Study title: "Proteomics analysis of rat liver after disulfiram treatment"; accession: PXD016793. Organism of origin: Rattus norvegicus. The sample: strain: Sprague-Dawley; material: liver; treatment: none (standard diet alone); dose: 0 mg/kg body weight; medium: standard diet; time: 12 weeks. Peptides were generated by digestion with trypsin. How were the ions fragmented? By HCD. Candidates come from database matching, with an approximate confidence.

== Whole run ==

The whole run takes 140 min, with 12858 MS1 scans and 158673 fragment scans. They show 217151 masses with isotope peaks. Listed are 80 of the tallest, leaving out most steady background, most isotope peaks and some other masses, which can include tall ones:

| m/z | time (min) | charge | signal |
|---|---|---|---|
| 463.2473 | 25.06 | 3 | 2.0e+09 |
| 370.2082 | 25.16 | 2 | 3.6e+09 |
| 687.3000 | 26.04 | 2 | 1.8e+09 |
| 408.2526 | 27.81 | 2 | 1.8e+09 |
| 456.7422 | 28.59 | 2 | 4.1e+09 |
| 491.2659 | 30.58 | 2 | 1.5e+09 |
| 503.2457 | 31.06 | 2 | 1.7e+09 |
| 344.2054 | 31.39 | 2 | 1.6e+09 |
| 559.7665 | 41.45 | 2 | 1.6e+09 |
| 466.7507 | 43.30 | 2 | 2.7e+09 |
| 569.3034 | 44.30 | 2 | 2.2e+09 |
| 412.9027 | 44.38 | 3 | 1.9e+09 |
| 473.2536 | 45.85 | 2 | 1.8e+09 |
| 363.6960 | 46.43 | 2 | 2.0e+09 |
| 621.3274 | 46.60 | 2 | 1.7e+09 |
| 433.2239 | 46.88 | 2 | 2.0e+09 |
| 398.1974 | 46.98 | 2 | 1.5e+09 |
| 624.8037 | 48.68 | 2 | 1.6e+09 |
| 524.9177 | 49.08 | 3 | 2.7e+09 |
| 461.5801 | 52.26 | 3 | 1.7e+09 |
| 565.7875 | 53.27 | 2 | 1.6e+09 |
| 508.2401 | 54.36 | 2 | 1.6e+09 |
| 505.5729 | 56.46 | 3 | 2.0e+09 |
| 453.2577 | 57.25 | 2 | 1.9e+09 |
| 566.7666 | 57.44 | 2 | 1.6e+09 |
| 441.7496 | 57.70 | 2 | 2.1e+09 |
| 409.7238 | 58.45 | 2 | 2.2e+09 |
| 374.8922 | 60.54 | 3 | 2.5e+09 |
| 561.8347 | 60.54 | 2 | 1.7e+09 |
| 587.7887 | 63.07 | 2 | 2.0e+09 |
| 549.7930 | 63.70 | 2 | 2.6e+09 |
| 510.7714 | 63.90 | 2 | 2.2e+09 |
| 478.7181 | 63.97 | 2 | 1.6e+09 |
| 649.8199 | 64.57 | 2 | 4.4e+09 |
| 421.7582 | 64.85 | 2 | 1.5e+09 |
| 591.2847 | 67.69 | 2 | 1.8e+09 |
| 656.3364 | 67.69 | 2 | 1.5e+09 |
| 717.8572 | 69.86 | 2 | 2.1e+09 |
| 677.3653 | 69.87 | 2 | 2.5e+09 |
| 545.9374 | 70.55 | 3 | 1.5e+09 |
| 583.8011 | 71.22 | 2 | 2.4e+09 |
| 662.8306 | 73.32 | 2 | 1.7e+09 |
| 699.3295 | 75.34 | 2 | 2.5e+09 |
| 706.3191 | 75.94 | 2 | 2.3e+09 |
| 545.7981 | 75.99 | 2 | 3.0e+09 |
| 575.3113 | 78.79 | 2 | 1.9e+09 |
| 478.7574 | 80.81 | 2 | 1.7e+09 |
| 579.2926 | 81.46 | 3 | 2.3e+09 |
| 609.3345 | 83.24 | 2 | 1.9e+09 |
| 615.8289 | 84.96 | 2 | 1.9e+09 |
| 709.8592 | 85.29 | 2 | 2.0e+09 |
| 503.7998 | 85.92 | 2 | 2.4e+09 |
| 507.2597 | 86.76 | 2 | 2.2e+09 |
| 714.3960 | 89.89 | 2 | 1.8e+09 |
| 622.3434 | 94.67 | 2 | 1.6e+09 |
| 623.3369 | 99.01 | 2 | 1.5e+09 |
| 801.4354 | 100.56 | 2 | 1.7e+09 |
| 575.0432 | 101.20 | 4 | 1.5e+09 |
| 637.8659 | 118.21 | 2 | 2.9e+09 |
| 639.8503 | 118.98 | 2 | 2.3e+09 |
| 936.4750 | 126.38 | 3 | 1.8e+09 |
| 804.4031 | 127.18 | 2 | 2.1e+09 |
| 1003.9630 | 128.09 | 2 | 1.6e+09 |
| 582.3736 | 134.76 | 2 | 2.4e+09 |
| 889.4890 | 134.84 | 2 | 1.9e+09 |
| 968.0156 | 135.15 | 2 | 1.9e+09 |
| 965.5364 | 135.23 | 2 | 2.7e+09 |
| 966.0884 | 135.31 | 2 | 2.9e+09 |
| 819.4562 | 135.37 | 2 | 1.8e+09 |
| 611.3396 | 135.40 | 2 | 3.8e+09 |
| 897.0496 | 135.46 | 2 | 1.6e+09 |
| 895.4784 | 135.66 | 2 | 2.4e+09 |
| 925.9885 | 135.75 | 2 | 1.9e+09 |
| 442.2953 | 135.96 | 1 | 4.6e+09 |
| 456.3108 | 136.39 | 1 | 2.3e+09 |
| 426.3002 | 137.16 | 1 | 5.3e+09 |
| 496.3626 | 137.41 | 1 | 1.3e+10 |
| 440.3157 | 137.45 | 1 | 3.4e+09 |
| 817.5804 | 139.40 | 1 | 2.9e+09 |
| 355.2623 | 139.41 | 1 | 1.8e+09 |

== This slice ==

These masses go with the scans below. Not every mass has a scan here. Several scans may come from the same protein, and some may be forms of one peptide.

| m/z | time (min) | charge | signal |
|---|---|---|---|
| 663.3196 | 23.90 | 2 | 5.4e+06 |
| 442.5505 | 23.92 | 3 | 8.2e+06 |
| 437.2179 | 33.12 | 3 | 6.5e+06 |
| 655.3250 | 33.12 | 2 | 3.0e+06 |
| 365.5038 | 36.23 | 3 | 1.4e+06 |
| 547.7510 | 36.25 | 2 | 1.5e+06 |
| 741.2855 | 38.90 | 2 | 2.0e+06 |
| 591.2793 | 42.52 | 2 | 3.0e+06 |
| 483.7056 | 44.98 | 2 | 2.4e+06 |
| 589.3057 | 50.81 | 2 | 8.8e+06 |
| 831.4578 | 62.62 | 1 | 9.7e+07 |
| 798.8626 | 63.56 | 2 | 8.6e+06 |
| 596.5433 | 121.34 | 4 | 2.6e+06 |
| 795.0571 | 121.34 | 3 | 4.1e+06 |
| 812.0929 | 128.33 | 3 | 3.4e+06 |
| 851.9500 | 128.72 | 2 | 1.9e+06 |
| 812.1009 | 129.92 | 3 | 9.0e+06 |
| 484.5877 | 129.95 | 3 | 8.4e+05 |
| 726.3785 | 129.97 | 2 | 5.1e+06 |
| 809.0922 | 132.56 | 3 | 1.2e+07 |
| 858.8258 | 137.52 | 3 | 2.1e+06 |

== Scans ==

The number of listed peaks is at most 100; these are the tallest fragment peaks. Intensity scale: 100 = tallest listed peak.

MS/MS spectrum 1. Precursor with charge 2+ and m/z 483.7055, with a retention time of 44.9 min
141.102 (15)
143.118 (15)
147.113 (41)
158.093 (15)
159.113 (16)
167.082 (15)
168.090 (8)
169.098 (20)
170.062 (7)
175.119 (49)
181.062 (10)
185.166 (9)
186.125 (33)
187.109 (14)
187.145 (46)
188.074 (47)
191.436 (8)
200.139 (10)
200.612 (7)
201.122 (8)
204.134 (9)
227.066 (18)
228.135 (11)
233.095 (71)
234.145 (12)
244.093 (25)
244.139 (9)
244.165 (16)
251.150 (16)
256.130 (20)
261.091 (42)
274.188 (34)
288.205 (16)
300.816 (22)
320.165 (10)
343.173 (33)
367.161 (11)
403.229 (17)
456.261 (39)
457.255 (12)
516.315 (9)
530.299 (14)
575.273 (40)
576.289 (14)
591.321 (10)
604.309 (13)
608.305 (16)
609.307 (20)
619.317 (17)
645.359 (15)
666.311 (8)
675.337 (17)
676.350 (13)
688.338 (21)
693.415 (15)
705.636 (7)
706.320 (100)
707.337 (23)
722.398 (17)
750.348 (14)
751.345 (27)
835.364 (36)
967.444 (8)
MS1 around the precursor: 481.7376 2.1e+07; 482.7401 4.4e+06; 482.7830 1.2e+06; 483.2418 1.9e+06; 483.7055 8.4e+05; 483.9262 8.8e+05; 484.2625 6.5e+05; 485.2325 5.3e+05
Matches:
- MEMGDEVR (99%)
Annotated peaks: y1-NH3 (158.093), y1 (175.119), a2 (233.095), b2 (261.091), y2 (274.188), y3 (403.229), y5 (575.273), y6 (706.320), y7 (835.364)

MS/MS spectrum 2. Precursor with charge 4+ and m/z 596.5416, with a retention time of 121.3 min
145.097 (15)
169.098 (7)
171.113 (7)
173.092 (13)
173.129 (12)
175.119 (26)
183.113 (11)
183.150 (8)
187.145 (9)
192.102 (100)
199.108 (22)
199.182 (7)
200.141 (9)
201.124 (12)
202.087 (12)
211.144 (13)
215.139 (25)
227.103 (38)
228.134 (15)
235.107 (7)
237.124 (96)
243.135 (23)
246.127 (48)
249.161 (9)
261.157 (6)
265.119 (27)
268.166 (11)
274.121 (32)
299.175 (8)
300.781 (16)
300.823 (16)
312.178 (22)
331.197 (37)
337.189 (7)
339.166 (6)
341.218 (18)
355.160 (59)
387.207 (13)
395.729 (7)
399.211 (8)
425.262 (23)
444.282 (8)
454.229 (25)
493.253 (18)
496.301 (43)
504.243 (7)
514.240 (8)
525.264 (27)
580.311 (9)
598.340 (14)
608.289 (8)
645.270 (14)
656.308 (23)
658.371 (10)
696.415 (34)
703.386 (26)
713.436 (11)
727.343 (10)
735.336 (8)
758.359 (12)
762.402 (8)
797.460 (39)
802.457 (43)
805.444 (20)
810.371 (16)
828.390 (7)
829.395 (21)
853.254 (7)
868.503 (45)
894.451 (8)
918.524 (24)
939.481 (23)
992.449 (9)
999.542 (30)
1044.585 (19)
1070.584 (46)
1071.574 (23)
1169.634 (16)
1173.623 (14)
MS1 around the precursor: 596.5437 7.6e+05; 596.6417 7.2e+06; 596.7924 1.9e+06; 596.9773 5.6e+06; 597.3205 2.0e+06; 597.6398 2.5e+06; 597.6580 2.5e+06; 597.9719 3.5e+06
Matches:
- ATLYALSHAVNSYYAIMDHSR (90%)
Annotated peaks: a2 (145.097), b2 (173.092), y1 (175.119), b3-H2O (268.166), y3 (399.211), y4 (514.240), y5 (645.270), y6 (758.359), y7 (829.395), y8 (992.449)
Probable co-eluting peptide: YTPEQVAMATVTALHR/3 at m/z 596.64, with b2 (265.119), y2 (312.178), y3 (425.262), y4 (496.301), y6 (696.415), y7 (797.460), y8 (868.503), y9 (999.542)

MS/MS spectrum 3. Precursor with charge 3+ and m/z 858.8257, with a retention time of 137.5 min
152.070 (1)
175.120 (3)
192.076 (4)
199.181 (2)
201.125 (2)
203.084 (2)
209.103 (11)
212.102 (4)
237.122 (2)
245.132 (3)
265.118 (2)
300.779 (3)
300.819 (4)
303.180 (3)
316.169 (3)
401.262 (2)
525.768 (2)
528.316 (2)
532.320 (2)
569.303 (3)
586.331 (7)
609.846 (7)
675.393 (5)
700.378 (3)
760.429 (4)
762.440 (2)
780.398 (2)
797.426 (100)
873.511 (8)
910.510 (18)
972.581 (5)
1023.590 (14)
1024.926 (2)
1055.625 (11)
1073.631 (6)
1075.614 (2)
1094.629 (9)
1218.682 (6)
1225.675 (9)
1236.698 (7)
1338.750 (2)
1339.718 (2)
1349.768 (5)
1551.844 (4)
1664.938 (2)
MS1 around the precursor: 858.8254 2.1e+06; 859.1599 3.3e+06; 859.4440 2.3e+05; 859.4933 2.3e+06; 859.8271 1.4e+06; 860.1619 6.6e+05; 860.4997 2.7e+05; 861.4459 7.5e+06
Matches:
- AHPLLIDIVTYLMALIPNPSVQR (90%)
Annotated peaks: y1 (175.120), int VT (201.125), int MA (203.084), b2 (209.103), int PN (212.102), int TY-CO (237.122), int LM (245.132), int TY (265.118), y2 (303.180), int LMA (316.169), b10-H2O++ (528.316), b5 (532.320), y5-NH3 (569.303), y5 (586.331), b11-H2O++ (609.846), b12++ (675.393), y6 (700.378), b7 (760.429), y7-NH3 (780.398), y7 (797.426), b8 (873.511), y8 (910.510), b9 (972.581), y9 (1023.590), b10-H2O (1055.625), b10 (1073.631), y10 (1094.629), b11-H2O (1218.682), y11 (1225.675), b11 (1236.698), y12 (1338.750), b12 (1349.768), b14 (1551.844), b15 (1664.938)

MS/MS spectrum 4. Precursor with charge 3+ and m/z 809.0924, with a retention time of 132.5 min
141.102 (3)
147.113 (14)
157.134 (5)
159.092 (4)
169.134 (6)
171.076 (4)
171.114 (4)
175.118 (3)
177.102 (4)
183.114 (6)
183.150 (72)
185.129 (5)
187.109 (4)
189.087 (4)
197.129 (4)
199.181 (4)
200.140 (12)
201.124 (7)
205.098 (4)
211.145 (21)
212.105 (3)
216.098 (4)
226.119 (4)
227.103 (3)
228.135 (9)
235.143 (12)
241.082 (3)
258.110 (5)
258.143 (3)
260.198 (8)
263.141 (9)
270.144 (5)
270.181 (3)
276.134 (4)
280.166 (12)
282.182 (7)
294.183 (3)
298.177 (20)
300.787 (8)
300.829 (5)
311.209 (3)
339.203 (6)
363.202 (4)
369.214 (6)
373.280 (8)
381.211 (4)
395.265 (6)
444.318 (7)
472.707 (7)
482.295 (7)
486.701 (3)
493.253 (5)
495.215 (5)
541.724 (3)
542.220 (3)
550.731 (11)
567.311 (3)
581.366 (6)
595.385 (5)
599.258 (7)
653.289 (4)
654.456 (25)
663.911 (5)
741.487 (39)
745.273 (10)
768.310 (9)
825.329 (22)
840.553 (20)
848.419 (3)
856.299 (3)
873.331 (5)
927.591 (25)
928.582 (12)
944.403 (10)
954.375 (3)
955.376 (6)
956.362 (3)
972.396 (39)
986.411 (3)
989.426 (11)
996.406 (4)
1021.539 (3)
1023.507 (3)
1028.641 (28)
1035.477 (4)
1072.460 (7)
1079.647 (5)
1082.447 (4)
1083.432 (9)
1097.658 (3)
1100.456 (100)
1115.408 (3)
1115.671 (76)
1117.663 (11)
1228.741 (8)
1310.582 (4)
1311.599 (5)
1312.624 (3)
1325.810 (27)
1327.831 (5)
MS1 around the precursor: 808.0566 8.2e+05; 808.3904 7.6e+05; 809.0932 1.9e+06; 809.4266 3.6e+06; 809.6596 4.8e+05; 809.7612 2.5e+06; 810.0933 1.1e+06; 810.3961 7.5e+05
Matches:
- NLQHC(+57.02)DGFQPISTSVSPLALIK (99%)
Annotated peaks: y1 (147.113), int LA-CO (157.134), int ST-H2O (171.076), int GF-CO (177.102), int IS-H2O (183.114), int PI-CO (183.150), int LA (185.129), int SV (187.109), int ST (189.087), a2 (200.140), int IS (201.124), int GF (205.098), int PI (211.145), int QP (226.119), b2 (228.135), y2 (260.198), int FQ (276.134), int PIS-H2O (280.166), int PLA (282.182), int PIS (298.177), int QPI (339.203), int SPLA (369.214), y3 (373.280), int PLAL (395.265), y4 (444.318), b8++ (486.701), b4 (493.253), b9-H2O++ (541.724), b9-NH3++ (542.220), b9++ (550.731), b10++ (599.258), b5 (653.289), y6 (654.456), y7 (741.487), b6 (768.310), b7 (825.329), y8 (840.553), y9 (927.591), a8 (944.403), b8-H2O (954.375), b8-NH3 (955.376), b8 (972.396), y10 (1028.641), a9 (1072.460), b9-H2O (1082.447), b9-NH3 (1083.432), y11-H2O (1097.658), b9 (1100.456), y11 (1115.671), y12 (1228.741), b11 (1310.582), y13 (1325.810)

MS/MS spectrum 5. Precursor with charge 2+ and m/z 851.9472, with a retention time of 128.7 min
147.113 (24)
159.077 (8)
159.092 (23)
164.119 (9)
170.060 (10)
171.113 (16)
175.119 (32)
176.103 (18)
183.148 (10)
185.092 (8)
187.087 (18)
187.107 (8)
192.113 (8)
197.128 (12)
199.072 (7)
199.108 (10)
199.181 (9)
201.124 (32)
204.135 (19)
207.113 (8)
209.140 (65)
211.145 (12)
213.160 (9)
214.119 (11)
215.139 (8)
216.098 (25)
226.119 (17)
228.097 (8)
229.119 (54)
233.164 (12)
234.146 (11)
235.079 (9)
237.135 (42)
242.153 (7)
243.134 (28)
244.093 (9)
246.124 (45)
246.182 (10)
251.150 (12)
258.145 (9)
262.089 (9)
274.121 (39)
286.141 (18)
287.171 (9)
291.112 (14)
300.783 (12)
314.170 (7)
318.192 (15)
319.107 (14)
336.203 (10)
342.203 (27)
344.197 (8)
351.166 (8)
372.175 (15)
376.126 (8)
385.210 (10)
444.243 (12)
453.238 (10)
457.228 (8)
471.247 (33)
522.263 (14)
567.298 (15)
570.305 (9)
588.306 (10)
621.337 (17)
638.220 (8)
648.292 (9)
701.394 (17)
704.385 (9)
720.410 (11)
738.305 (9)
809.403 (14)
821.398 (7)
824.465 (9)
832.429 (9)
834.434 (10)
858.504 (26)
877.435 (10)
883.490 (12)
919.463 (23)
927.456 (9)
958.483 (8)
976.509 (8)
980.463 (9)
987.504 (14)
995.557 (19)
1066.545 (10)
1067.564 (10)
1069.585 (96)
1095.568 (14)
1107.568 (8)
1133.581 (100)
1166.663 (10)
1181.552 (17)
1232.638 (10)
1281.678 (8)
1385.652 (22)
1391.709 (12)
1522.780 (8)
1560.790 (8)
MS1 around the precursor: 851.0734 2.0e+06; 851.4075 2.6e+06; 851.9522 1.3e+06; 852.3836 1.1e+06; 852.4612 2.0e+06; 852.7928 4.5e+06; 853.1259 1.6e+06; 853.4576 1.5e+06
Matches:
- VELEVPQVC(+57.02)TLIM(+15.99)R (90%)
Annotated peaks: y1 (175.119), a2 (201.124), b2 (229.119), b3 (342.203), int ELE (372.175), b4-H2O (453.238), b4 (471.247), y9++ (567.298), y6 (809.403), y9-CH4SO (1069.585), y9 (1133.581), y10 (1232.638)
Probable co-eluting peptide: HVVDAVVNAANEDLLHGGGLAGSLVK/3 at m/z 852.46, with y1 (147.113), b2 (237.135), y2 (246.182), b3 (336.203), b6 (621.337), b7 (720.410), y10 (858.504)

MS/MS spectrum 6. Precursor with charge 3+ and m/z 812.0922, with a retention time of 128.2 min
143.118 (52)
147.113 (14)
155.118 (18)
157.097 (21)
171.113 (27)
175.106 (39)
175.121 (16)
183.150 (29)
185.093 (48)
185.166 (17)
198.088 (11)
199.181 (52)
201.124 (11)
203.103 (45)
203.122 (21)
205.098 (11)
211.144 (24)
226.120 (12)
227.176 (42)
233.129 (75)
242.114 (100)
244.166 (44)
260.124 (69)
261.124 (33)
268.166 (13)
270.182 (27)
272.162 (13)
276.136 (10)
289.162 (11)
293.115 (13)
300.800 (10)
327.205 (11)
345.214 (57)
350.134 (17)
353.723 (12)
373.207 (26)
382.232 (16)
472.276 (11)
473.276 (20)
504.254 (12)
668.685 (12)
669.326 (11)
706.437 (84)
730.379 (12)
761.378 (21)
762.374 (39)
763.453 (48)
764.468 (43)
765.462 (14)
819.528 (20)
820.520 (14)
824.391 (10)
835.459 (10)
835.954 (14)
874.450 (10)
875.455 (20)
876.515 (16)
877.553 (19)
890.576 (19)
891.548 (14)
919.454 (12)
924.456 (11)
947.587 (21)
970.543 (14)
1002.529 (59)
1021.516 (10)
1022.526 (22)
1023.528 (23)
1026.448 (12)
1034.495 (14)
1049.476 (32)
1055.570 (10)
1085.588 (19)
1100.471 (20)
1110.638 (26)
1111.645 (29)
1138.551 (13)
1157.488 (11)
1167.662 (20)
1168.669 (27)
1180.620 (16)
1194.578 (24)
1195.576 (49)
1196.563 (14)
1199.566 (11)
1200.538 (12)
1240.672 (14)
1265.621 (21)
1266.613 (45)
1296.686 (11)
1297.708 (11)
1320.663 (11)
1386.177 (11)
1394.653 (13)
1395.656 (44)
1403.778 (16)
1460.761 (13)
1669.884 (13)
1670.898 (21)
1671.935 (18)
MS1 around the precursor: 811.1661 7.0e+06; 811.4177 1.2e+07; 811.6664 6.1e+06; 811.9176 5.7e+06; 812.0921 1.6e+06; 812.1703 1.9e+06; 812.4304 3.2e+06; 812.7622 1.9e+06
Matches:
- GLPYPQSLQDHLN(+0.98)GLSELNLPK (75%)
- anything else (25%)
Annotated peaks: a2 (143.118), y1 (147.113), b2 (171.113), y2 (244.166), b3 (268.166), b14++ (761.378), y18++ (1002.529), y10 (1085.588), y21-NH3++ (1180.620)

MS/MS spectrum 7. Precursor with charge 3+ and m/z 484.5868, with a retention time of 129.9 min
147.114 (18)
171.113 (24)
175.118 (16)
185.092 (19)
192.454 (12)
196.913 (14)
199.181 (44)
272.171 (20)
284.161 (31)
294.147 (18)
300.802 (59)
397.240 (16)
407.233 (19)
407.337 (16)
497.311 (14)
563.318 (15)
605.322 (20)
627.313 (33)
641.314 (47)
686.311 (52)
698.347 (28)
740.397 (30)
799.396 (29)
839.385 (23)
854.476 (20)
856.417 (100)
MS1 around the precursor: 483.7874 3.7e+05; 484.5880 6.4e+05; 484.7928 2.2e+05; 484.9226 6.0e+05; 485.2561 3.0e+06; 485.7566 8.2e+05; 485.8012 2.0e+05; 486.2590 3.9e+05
Matches:
- SPVLEDIAGYLM(+15.99)K (99%)
Annotated peaks: y1 (147.114), b2 (185.092), b3 (284.161), y2 (294.147), b4 (397.240), y3 (407.233), y5-CH4SO (563.318), y5 (627.313), b6 (641.314), y6 (698.347)

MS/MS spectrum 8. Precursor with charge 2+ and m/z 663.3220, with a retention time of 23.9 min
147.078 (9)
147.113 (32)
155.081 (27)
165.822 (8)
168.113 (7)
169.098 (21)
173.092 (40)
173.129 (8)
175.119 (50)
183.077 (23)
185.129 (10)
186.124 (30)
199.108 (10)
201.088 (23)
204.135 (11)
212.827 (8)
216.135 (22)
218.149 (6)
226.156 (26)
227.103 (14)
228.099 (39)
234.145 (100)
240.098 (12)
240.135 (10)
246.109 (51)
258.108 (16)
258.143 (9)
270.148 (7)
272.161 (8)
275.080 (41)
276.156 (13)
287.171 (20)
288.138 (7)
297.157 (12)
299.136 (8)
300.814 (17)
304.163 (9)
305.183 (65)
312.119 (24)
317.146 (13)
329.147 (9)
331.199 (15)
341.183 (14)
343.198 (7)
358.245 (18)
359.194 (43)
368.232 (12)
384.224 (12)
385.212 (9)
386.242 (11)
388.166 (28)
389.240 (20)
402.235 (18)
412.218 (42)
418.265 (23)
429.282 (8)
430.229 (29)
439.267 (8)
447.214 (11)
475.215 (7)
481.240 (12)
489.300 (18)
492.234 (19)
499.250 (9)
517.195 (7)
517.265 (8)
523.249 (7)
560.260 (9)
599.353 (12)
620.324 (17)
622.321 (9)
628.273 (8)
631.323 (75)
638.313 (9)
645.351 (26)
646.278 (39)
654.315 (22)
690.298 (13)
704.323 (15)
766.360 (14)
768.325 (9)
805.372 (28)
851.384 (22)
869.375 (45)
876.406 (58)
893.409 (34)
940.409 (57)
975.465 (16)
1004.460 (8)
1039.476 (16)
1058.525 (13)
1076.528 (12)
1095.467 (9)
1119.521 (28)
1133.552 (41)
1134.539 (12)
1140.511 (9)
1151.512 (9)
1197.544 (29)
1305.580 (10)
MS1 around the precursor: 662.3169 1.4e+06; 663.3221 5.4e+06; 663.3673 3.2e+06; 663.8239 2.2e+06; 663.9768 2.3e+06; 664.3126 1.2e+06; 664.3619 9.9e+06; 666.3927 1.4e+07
Matches:
- KGTVATEM(+15.99)STER (99%)
Annotated peaks: b2-H2O (168.113), b2-NH3 (169.098), y1 (175.119), b2 (186.124), b3-NH3 (270.148), int TVA (272.161), b3 (287.171), y2 (304.163), a4 (358.245), b4-H2O (368.232), b4 (386.242), b5-H2O (439.267), y4-NH3 (475.215), y4 (492.234), precursor-CH4SO++ (631.323), precursor-H2O++ (654.315), y6-CH4SO (704.323), y6 (768.325), y7-CH4SO (805.372), y7 (869.375), y8-CH4SO (876.406), y8 (940.409), b10-H2O (1004.460), y9 (1039.476), y10-CH4SO (1076.528), y11-CH4SO (1133.552), y10 (1140.511), b11 (1151.512), y11 (1197.544)

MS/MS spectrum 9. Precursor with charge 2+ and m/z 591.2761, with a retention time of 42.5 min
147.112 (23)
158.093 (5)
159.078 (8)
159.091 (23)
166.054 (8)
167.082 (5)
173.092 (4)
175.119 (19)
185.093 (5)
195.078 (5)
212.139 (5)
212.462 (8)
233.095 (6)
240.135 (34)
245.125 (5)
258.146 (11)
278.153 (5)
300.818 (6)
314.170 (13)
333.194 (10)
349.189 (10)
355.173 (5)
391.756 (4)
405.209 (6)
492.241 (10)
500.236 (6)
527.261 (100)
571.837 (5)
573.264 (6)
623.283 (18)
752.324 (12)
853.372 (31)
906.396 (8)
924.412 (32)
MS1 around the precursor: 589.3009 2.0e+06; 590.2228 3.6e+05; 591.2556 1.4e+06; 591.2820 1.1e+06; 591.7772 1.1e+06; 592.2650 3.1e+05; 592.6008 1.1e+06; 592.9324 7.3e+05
Matches:
- GTVATEMSTER (99%)
Annotated peaks: y1-NH3 (158.093), b2 (159.078), int AT (173.092), y1 (175.119), b3-H2O (240.135), b3 (258.146), y3 (405.209), y4 (492.241), y5 (623.283), y6 (752.324), y7 (853.372), y8-H2O (906.396), y8 (924.412)

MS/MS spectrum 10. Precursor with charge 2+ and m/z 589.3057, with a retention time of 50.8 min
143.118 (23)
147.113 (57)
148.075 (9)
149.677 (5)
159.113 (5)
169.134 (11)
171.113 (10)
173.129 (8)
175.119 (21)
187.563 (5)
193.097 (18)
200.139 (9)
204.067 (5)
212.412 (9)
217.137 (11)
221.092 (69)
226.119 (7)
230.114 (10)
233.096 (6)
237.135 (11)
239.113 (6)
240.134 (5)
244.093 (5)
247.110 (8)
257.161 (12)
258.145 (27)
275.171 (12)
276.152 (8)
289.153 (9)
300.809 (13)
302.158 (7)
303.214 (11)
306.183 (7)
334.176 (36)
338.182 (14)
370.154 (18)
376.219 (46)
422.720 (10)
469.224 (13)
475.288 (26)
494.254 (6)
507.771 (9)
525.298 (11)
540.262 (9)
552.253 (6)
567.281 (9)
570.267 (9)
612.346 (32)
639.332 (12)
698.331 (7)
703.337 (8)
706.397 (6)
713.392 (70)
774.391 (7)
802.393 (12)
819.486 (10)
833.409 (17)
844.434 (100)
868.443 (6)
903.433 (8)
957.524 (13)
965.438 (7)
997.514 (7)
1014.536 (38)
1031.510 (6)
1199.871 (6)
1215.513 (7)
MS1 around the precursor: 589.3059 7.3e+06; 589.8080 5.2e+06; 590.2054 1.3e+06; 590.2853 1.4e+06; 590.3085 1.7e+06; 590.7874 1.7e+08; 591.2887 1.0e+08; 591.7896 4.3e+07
Matches:
- YGIMTHVTQK (99%)
Annotated peaks: int GI-CO (143.118), y1 (147.113), int GI (171.113), a2 (193.097), b2 (221.092), int TQ (230.114), int MT (233.096), int HV (237.135), int TH (239.113), y2-H2O (257.161), y2-NH3 (258.145), y2 (275.171), a3 (306.183), b3 (334.176), int THV (338.182), int MTH (370.154), y3 (376.219), y7++ (422.720), int MTHV (469.224), y4 (475.288), y9++ (507.771), y5 (612.346), y6 (713.392), a7 (774.391), b7 (802.393), y7 (844.434), b8 (903.433), y8 (957.524), y9-NH3 (997.514), y9 (1014.536)

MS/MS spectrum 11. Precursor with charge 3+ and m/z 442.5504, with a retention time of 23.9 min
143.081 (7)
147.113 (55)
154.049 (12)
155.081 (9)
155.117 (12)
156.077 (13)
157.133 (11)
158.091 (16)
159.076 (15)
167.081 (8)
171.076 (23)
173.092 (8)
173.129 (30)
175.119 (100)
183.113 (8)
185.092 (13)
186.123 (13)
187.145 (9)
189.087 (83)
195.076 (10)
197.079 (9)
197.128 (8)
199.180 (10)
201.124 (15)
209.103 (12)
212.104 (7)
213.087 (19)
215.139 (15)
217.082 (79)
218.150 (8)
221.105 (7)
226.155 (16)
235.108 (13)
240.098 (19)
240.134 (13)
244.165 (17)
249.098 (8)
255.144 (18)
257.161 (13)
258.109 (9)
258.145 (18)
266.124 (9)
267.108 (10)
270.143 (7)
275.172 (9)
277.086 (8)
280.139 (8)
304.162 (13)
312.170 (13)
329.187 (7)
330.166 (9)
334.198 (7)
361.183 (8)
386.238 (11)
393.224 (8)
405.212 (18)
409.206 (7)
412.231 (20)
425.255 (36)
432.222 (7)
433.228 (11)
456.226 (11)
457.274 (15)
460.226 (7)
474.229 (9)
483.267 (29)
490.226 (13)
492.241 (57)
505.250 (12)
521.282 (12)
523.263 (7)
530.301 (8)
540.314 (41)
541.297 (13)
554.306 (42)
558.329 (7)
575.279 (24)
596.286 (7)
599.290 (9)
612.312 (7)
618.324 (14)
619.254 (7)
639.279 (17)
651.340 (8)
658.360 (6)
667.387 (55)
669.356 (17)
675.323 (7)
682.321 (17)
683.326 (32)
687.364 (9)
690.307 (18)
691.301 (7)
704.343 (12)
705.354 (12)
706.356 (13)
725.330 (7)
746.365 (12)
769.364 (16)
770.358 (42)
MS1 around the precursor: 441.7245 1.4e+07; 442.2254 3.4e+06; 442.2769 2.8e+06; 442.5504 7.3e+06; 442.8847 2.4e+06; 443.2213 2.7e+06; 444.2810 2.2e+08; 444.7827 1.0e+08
Same neutral mass as scan 8, at another charge and at about the same time. Shared peaks include scan 8's b2, b4, y1, y2 and y4.
Matches:
- KGTVATEM(+15.99)STER (99%)
Annotated peaks: y1-NH3 (158.091), y1 (175.119), b2 (186.123), int GTV-H2O (240.134), int GTV (258.145), b3-NH3 (270.143), y2 (304.162), b4 (386.238), y3 (405.212), b5 (457.274), y4-H2O (474.229), y4 (492.241), b6-H2O (540.314), b6-NH3 (541.297), b6 (558.329), y5-CH4SO (575.279), y5 (639.279), b7-H2O (669.356), b7 (687.364)

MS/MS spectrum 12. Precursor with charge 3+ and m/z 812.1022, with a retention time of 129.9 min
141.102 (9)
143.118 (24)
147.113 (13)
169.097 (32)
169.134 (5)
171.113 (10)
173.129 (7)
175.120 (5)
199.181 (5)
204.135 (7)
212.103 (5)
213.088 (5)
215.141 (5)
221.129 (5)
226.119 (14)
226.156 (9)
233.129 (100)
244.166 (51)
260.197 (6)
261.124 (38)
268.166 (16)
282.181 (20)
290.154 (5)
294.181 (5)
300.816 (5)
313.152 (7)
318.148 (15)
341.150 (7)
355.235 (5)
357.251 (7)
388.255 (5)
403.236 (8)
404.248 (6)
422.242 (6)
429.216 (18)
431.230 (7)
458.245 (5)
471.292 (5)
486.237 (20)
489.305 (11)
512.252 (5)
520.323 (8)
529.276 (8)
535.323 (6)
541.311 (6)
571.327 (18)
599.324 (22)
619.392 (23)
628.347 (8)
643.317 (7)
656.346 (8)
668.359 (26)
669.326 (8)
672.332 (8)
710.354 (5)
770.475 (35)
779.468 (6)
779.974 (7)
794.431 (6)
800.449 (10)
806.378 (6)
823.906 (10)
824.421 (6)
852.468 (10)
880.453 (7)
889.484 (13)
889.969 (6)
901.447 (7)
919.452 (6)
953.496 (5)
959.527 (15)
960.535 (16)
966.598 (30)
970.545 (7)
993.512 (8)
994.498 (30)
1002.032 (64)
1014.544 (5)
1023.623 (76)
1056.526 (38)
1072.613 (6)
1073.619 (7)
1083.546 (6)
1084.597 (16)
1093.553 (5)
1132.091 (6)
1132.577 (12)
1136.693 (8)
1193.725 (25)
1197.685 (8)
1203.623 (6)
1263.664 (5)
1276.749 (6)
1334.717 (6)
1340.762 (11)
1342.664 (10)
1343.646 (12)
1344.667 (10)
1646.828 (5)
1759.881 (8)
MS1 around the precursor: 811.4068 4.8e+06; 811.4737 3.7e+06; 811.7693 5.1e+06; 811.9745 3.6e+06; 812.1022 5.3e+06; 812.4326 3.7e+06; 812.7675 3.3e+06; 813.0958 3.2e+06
Matches:
- GLPYPQSLQDHLNGLSELNLPK via the M+1 peak (99%)
Annotated peaks: a2 (143.118), y1 (147.113), b2 (171.113), y2-H2O (226.156), y2 (244.166), b3 (268.166), int PQS (313.152), y3 (357.251), a4 (403.236), b4 (431.230), y4 (471.292), int PYPQ (486.237), a6 (628.347), b6 (656.346), int PQSLQD (669.326), y7 (800.449), y16++ (889.484), y17++ (953.496), y9 (970.545), y18-NH3++ (993.512), y18++ (1002.032), y19++ (1083.546), y10 (1084.597), y20++ (1132.091), y11 (1197.685)

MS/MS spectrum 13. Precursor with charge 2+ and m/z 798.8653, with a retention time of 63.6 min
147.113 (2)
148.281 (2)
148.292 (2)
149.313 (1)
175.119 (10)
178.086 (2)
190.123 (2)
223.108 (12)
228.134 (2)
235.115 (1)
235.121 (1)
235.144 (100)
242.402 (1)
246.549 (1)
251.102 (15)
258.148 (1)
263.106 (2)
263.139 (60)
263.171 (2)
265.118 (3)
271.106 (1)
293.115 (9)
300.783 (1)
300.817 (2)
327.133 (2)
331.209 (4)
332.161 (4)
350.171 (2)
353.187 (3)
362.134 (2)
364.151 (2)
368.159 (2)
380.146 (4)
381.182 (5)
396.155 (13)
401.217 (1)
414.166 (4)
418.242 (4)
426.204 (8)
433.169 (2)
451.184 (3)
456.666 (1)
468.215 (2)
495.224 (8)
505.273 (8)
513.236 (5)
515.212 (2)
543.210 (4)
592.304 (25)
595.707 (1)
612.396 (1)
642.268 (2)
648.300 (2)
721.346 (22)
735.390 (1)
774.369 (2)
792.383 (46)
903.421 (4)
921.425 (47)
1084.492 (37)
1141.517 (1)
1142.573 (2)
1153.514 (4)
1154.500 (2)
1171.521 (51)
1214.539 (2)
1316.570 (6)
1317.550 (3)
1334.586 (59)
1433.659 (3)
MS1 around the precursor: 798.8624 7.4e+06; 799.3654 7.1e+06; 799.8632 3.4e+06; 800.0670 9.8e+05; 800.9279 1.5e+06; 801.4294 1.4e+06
Matches:
- YVYSYEAESSSGVR (99%)
Annotated peaks: y1 (175.119), int YS-CO (223.108), a2 (235.144), int YS (251.102), b2 (263.139), int YE-CO (265.118), int YE (293.115), y3 (331.209), int VYS-H2O (332.161), int VYS (350.171), int SYE-H2O (362.134), int YEA (364.151), int SYE (380.146), int YSY-H2O (396.155), y4-NH3 (401.217), int YSY (414.166), y4 (418.242), b3 (426.204), int SYEA (451.184), b4-H2O (495.224), y5 (505.273), b4 (513.236), int YSYE (543.210), y6 (592.304), y7 (721.346), y8-H2O (774.369), y8 (792.383), y9-H2O (903.421), y9 (921.425), y10 (1084.492), y11-H2O (1153.514), y11-NH3 (1154.500), y11 (1171.521), y12-H2O (1316.570), y12-NH3 (1317.550), y12 (1334.586), y13 (1433.659)

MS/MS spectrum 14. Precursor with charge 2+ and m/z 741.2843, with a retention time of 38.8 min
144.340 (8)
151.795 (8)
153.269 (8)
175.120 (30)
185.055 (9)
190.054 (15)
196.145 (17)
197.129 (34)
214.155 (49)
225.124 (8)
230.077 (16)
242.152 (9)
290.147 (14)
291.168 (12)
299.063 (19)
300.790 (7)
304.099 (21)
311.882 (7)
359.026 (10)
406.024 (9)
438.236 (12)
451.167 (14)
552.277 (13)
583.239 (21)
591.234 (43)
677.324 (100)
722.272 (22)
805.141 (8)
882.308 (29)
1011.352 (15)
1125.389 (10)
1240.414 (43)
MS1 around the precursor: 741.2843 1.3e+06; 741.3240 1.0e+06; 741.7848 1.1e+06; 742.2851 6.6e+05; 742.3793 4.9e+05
Matches:
- QIDNEC(+57.02)MGDEDR (99%)
Annotated peaks: y1 (175.120), a2 (214.155), b2-NH3 (225.124), int DN (230.077), b2 (242.152), y2 (290.147), int MGD (304.099), b5-NH3 (583.239), y5 (591.234), y6 (722.272), y7 (882.308), y8 (1011.352), y9 (1125.389), y10 (1240.414)

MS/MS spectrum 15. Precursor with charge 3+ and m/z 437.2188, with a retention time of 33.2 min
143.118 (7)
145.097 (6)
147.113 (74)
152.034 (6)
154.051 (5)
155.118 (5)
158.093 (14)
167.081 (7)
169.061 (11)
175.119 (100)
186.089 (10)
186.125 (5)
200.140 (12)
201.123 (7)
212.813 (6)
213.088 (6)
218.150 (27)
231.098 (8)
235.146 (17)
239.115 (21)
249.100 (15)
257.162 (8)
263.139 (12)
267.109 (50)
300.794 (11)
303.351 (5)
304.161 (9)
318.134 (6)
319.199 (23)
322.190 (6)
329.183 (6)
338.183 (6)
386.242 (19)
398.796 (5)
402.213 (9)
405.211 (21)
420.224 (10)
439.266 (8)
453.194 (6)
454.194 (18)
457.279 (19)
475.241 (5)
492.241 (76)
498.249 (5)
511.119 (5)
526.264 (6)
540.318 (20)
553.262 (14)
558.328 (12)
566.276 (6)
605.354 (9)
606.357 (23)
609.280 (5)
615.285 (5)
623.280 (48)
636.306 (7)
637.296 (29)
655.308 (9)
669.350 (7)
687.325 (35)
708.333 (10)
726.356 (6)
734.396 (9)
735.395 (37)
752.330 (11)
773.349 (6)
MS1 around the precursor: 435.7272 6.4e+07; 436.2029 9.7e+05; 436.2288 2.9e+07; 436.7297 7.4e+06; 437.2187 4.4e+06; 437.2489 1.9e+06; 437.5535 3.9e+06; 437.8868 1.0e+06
Compared with scan 11, this peptide measures about 15.99 Da lighter. The peaks in common include scan 11's b2, b4, b5, b6, y1, y2, y3 and y4. Moved by the same mass: that scan's y5 to 623.280.
Matches:
- KGTVATEMSTER (99%)
Annotated peaks: y1-NH3 (158.093), y1 (175.119), b2 (186.125), y2 (304.161), int GTVA (329.183), b4 (386.242), y3 (405.211), b5-H2O (439.266), y8-NH3++ (454.194), b5 (457.279), y4 (492.241), b6-H2O (540.318), b6 (558.328), y5 (623.280), b7-H2O (669.350), y6 (752.330)

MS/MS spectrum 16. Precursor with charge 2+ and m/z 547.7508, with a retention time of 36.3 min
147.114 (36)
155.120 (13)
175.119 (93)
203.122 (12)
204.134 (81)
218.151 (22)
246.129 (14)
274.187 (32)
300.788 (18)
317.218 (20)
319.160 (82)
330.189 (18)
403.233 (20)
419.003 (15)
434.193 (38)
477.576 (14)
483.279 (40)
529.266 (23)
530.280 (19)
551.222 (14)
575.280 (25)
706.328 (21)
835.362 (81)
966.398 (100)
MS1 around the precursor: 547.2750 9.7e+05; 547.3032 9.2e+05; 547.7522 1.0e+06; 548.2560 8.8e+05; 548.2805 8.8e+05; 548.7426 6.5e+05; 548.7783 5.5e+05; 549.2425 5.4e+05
Relative to scan 1, this peptide measures about 128.09 Da heavier. Recurring here: scan 1's y1, y2, y3, y5, y6 and y7.
Matches:
- KMEMGDEVR (99%)
Annotated peaks: y1 (175.119), y2 (274.187), y3 (403.233), y5 (575.280), y6 (706.328), y7 (835.362), y8 (966.398)

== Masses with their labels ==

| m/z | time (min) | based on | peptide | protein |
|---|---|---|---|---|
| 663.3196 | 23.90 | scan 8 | KGTVATEM(+15.99)STER | Apob |
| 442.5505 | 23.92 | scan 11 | KGTVATEM(+15.99)STER | Apob |
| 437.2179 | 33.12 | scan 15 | KGTVATEMSTER | Apob |
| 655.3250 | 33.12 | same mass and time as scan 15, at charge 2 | KGTVATEMSTER | Apob |
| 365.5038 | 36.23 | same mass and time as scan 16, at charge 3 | KMEMGDEVR | Apob |
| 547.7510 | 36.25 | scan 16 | KMEMGDEVR | Apob |
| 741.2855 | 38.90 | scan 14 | QIDNEC(+57.02)MGDEDR | Apob |
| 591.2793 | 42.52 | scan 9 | GTVATEMSTER | Apob |
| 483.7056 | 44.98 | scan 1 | MEMGDEVR | Apob |
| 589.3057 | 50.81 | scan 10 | YGIMTHVTQK | Apob |
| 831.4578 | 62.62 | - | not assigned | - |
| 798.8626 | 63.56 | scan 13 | YVYSYEAESSSGVR | Apob |
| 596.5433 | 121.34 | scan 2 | ATLYALSHAVNSYYAIMDHSR | Apob |
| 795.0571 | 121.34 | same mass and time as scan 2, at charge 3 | ATLYALSHAVNSYYAIMDHSR | Apob |
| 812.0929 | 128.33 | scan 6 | GLPYPQSLQDHLN(+0.98)GLSELNLPK (uncertain) | a variant or close relative of Apob, if the peptide is right |
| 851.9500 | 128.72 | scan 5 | VELEVPQVC(+57.02)TLIM(+15.99)R | Apob |
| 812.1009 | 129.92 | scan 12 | GLPYPQSLQDHLNGLSELNLPK via the M+1 peak | a variant or close relative of Apob |
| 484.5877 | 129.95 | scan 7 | SPVLEDIAGYLM(+15.99)K | Apob |
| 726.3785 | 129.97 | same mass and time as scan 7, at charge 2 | SPVLEDIAGYLM(+15.99)K | Apob |
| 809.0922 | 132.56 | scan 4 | NLQHC(+57.02)DGFQPISTSVSPLALIK | Apob |
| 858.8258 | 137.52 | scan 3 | AHPLLIDIVTYLMALIPNPSVQR | Apob |

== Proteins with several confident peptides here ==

- Scans 1, 2, 3, 4, 5, 7, 8, 9, 10, 11, 12, 13, 14, 15 and 16: 13 peptides of Apolipoprotein B-100 (Apob, Q7TMA5) or of its close relatives. Scan 6 may belong here too.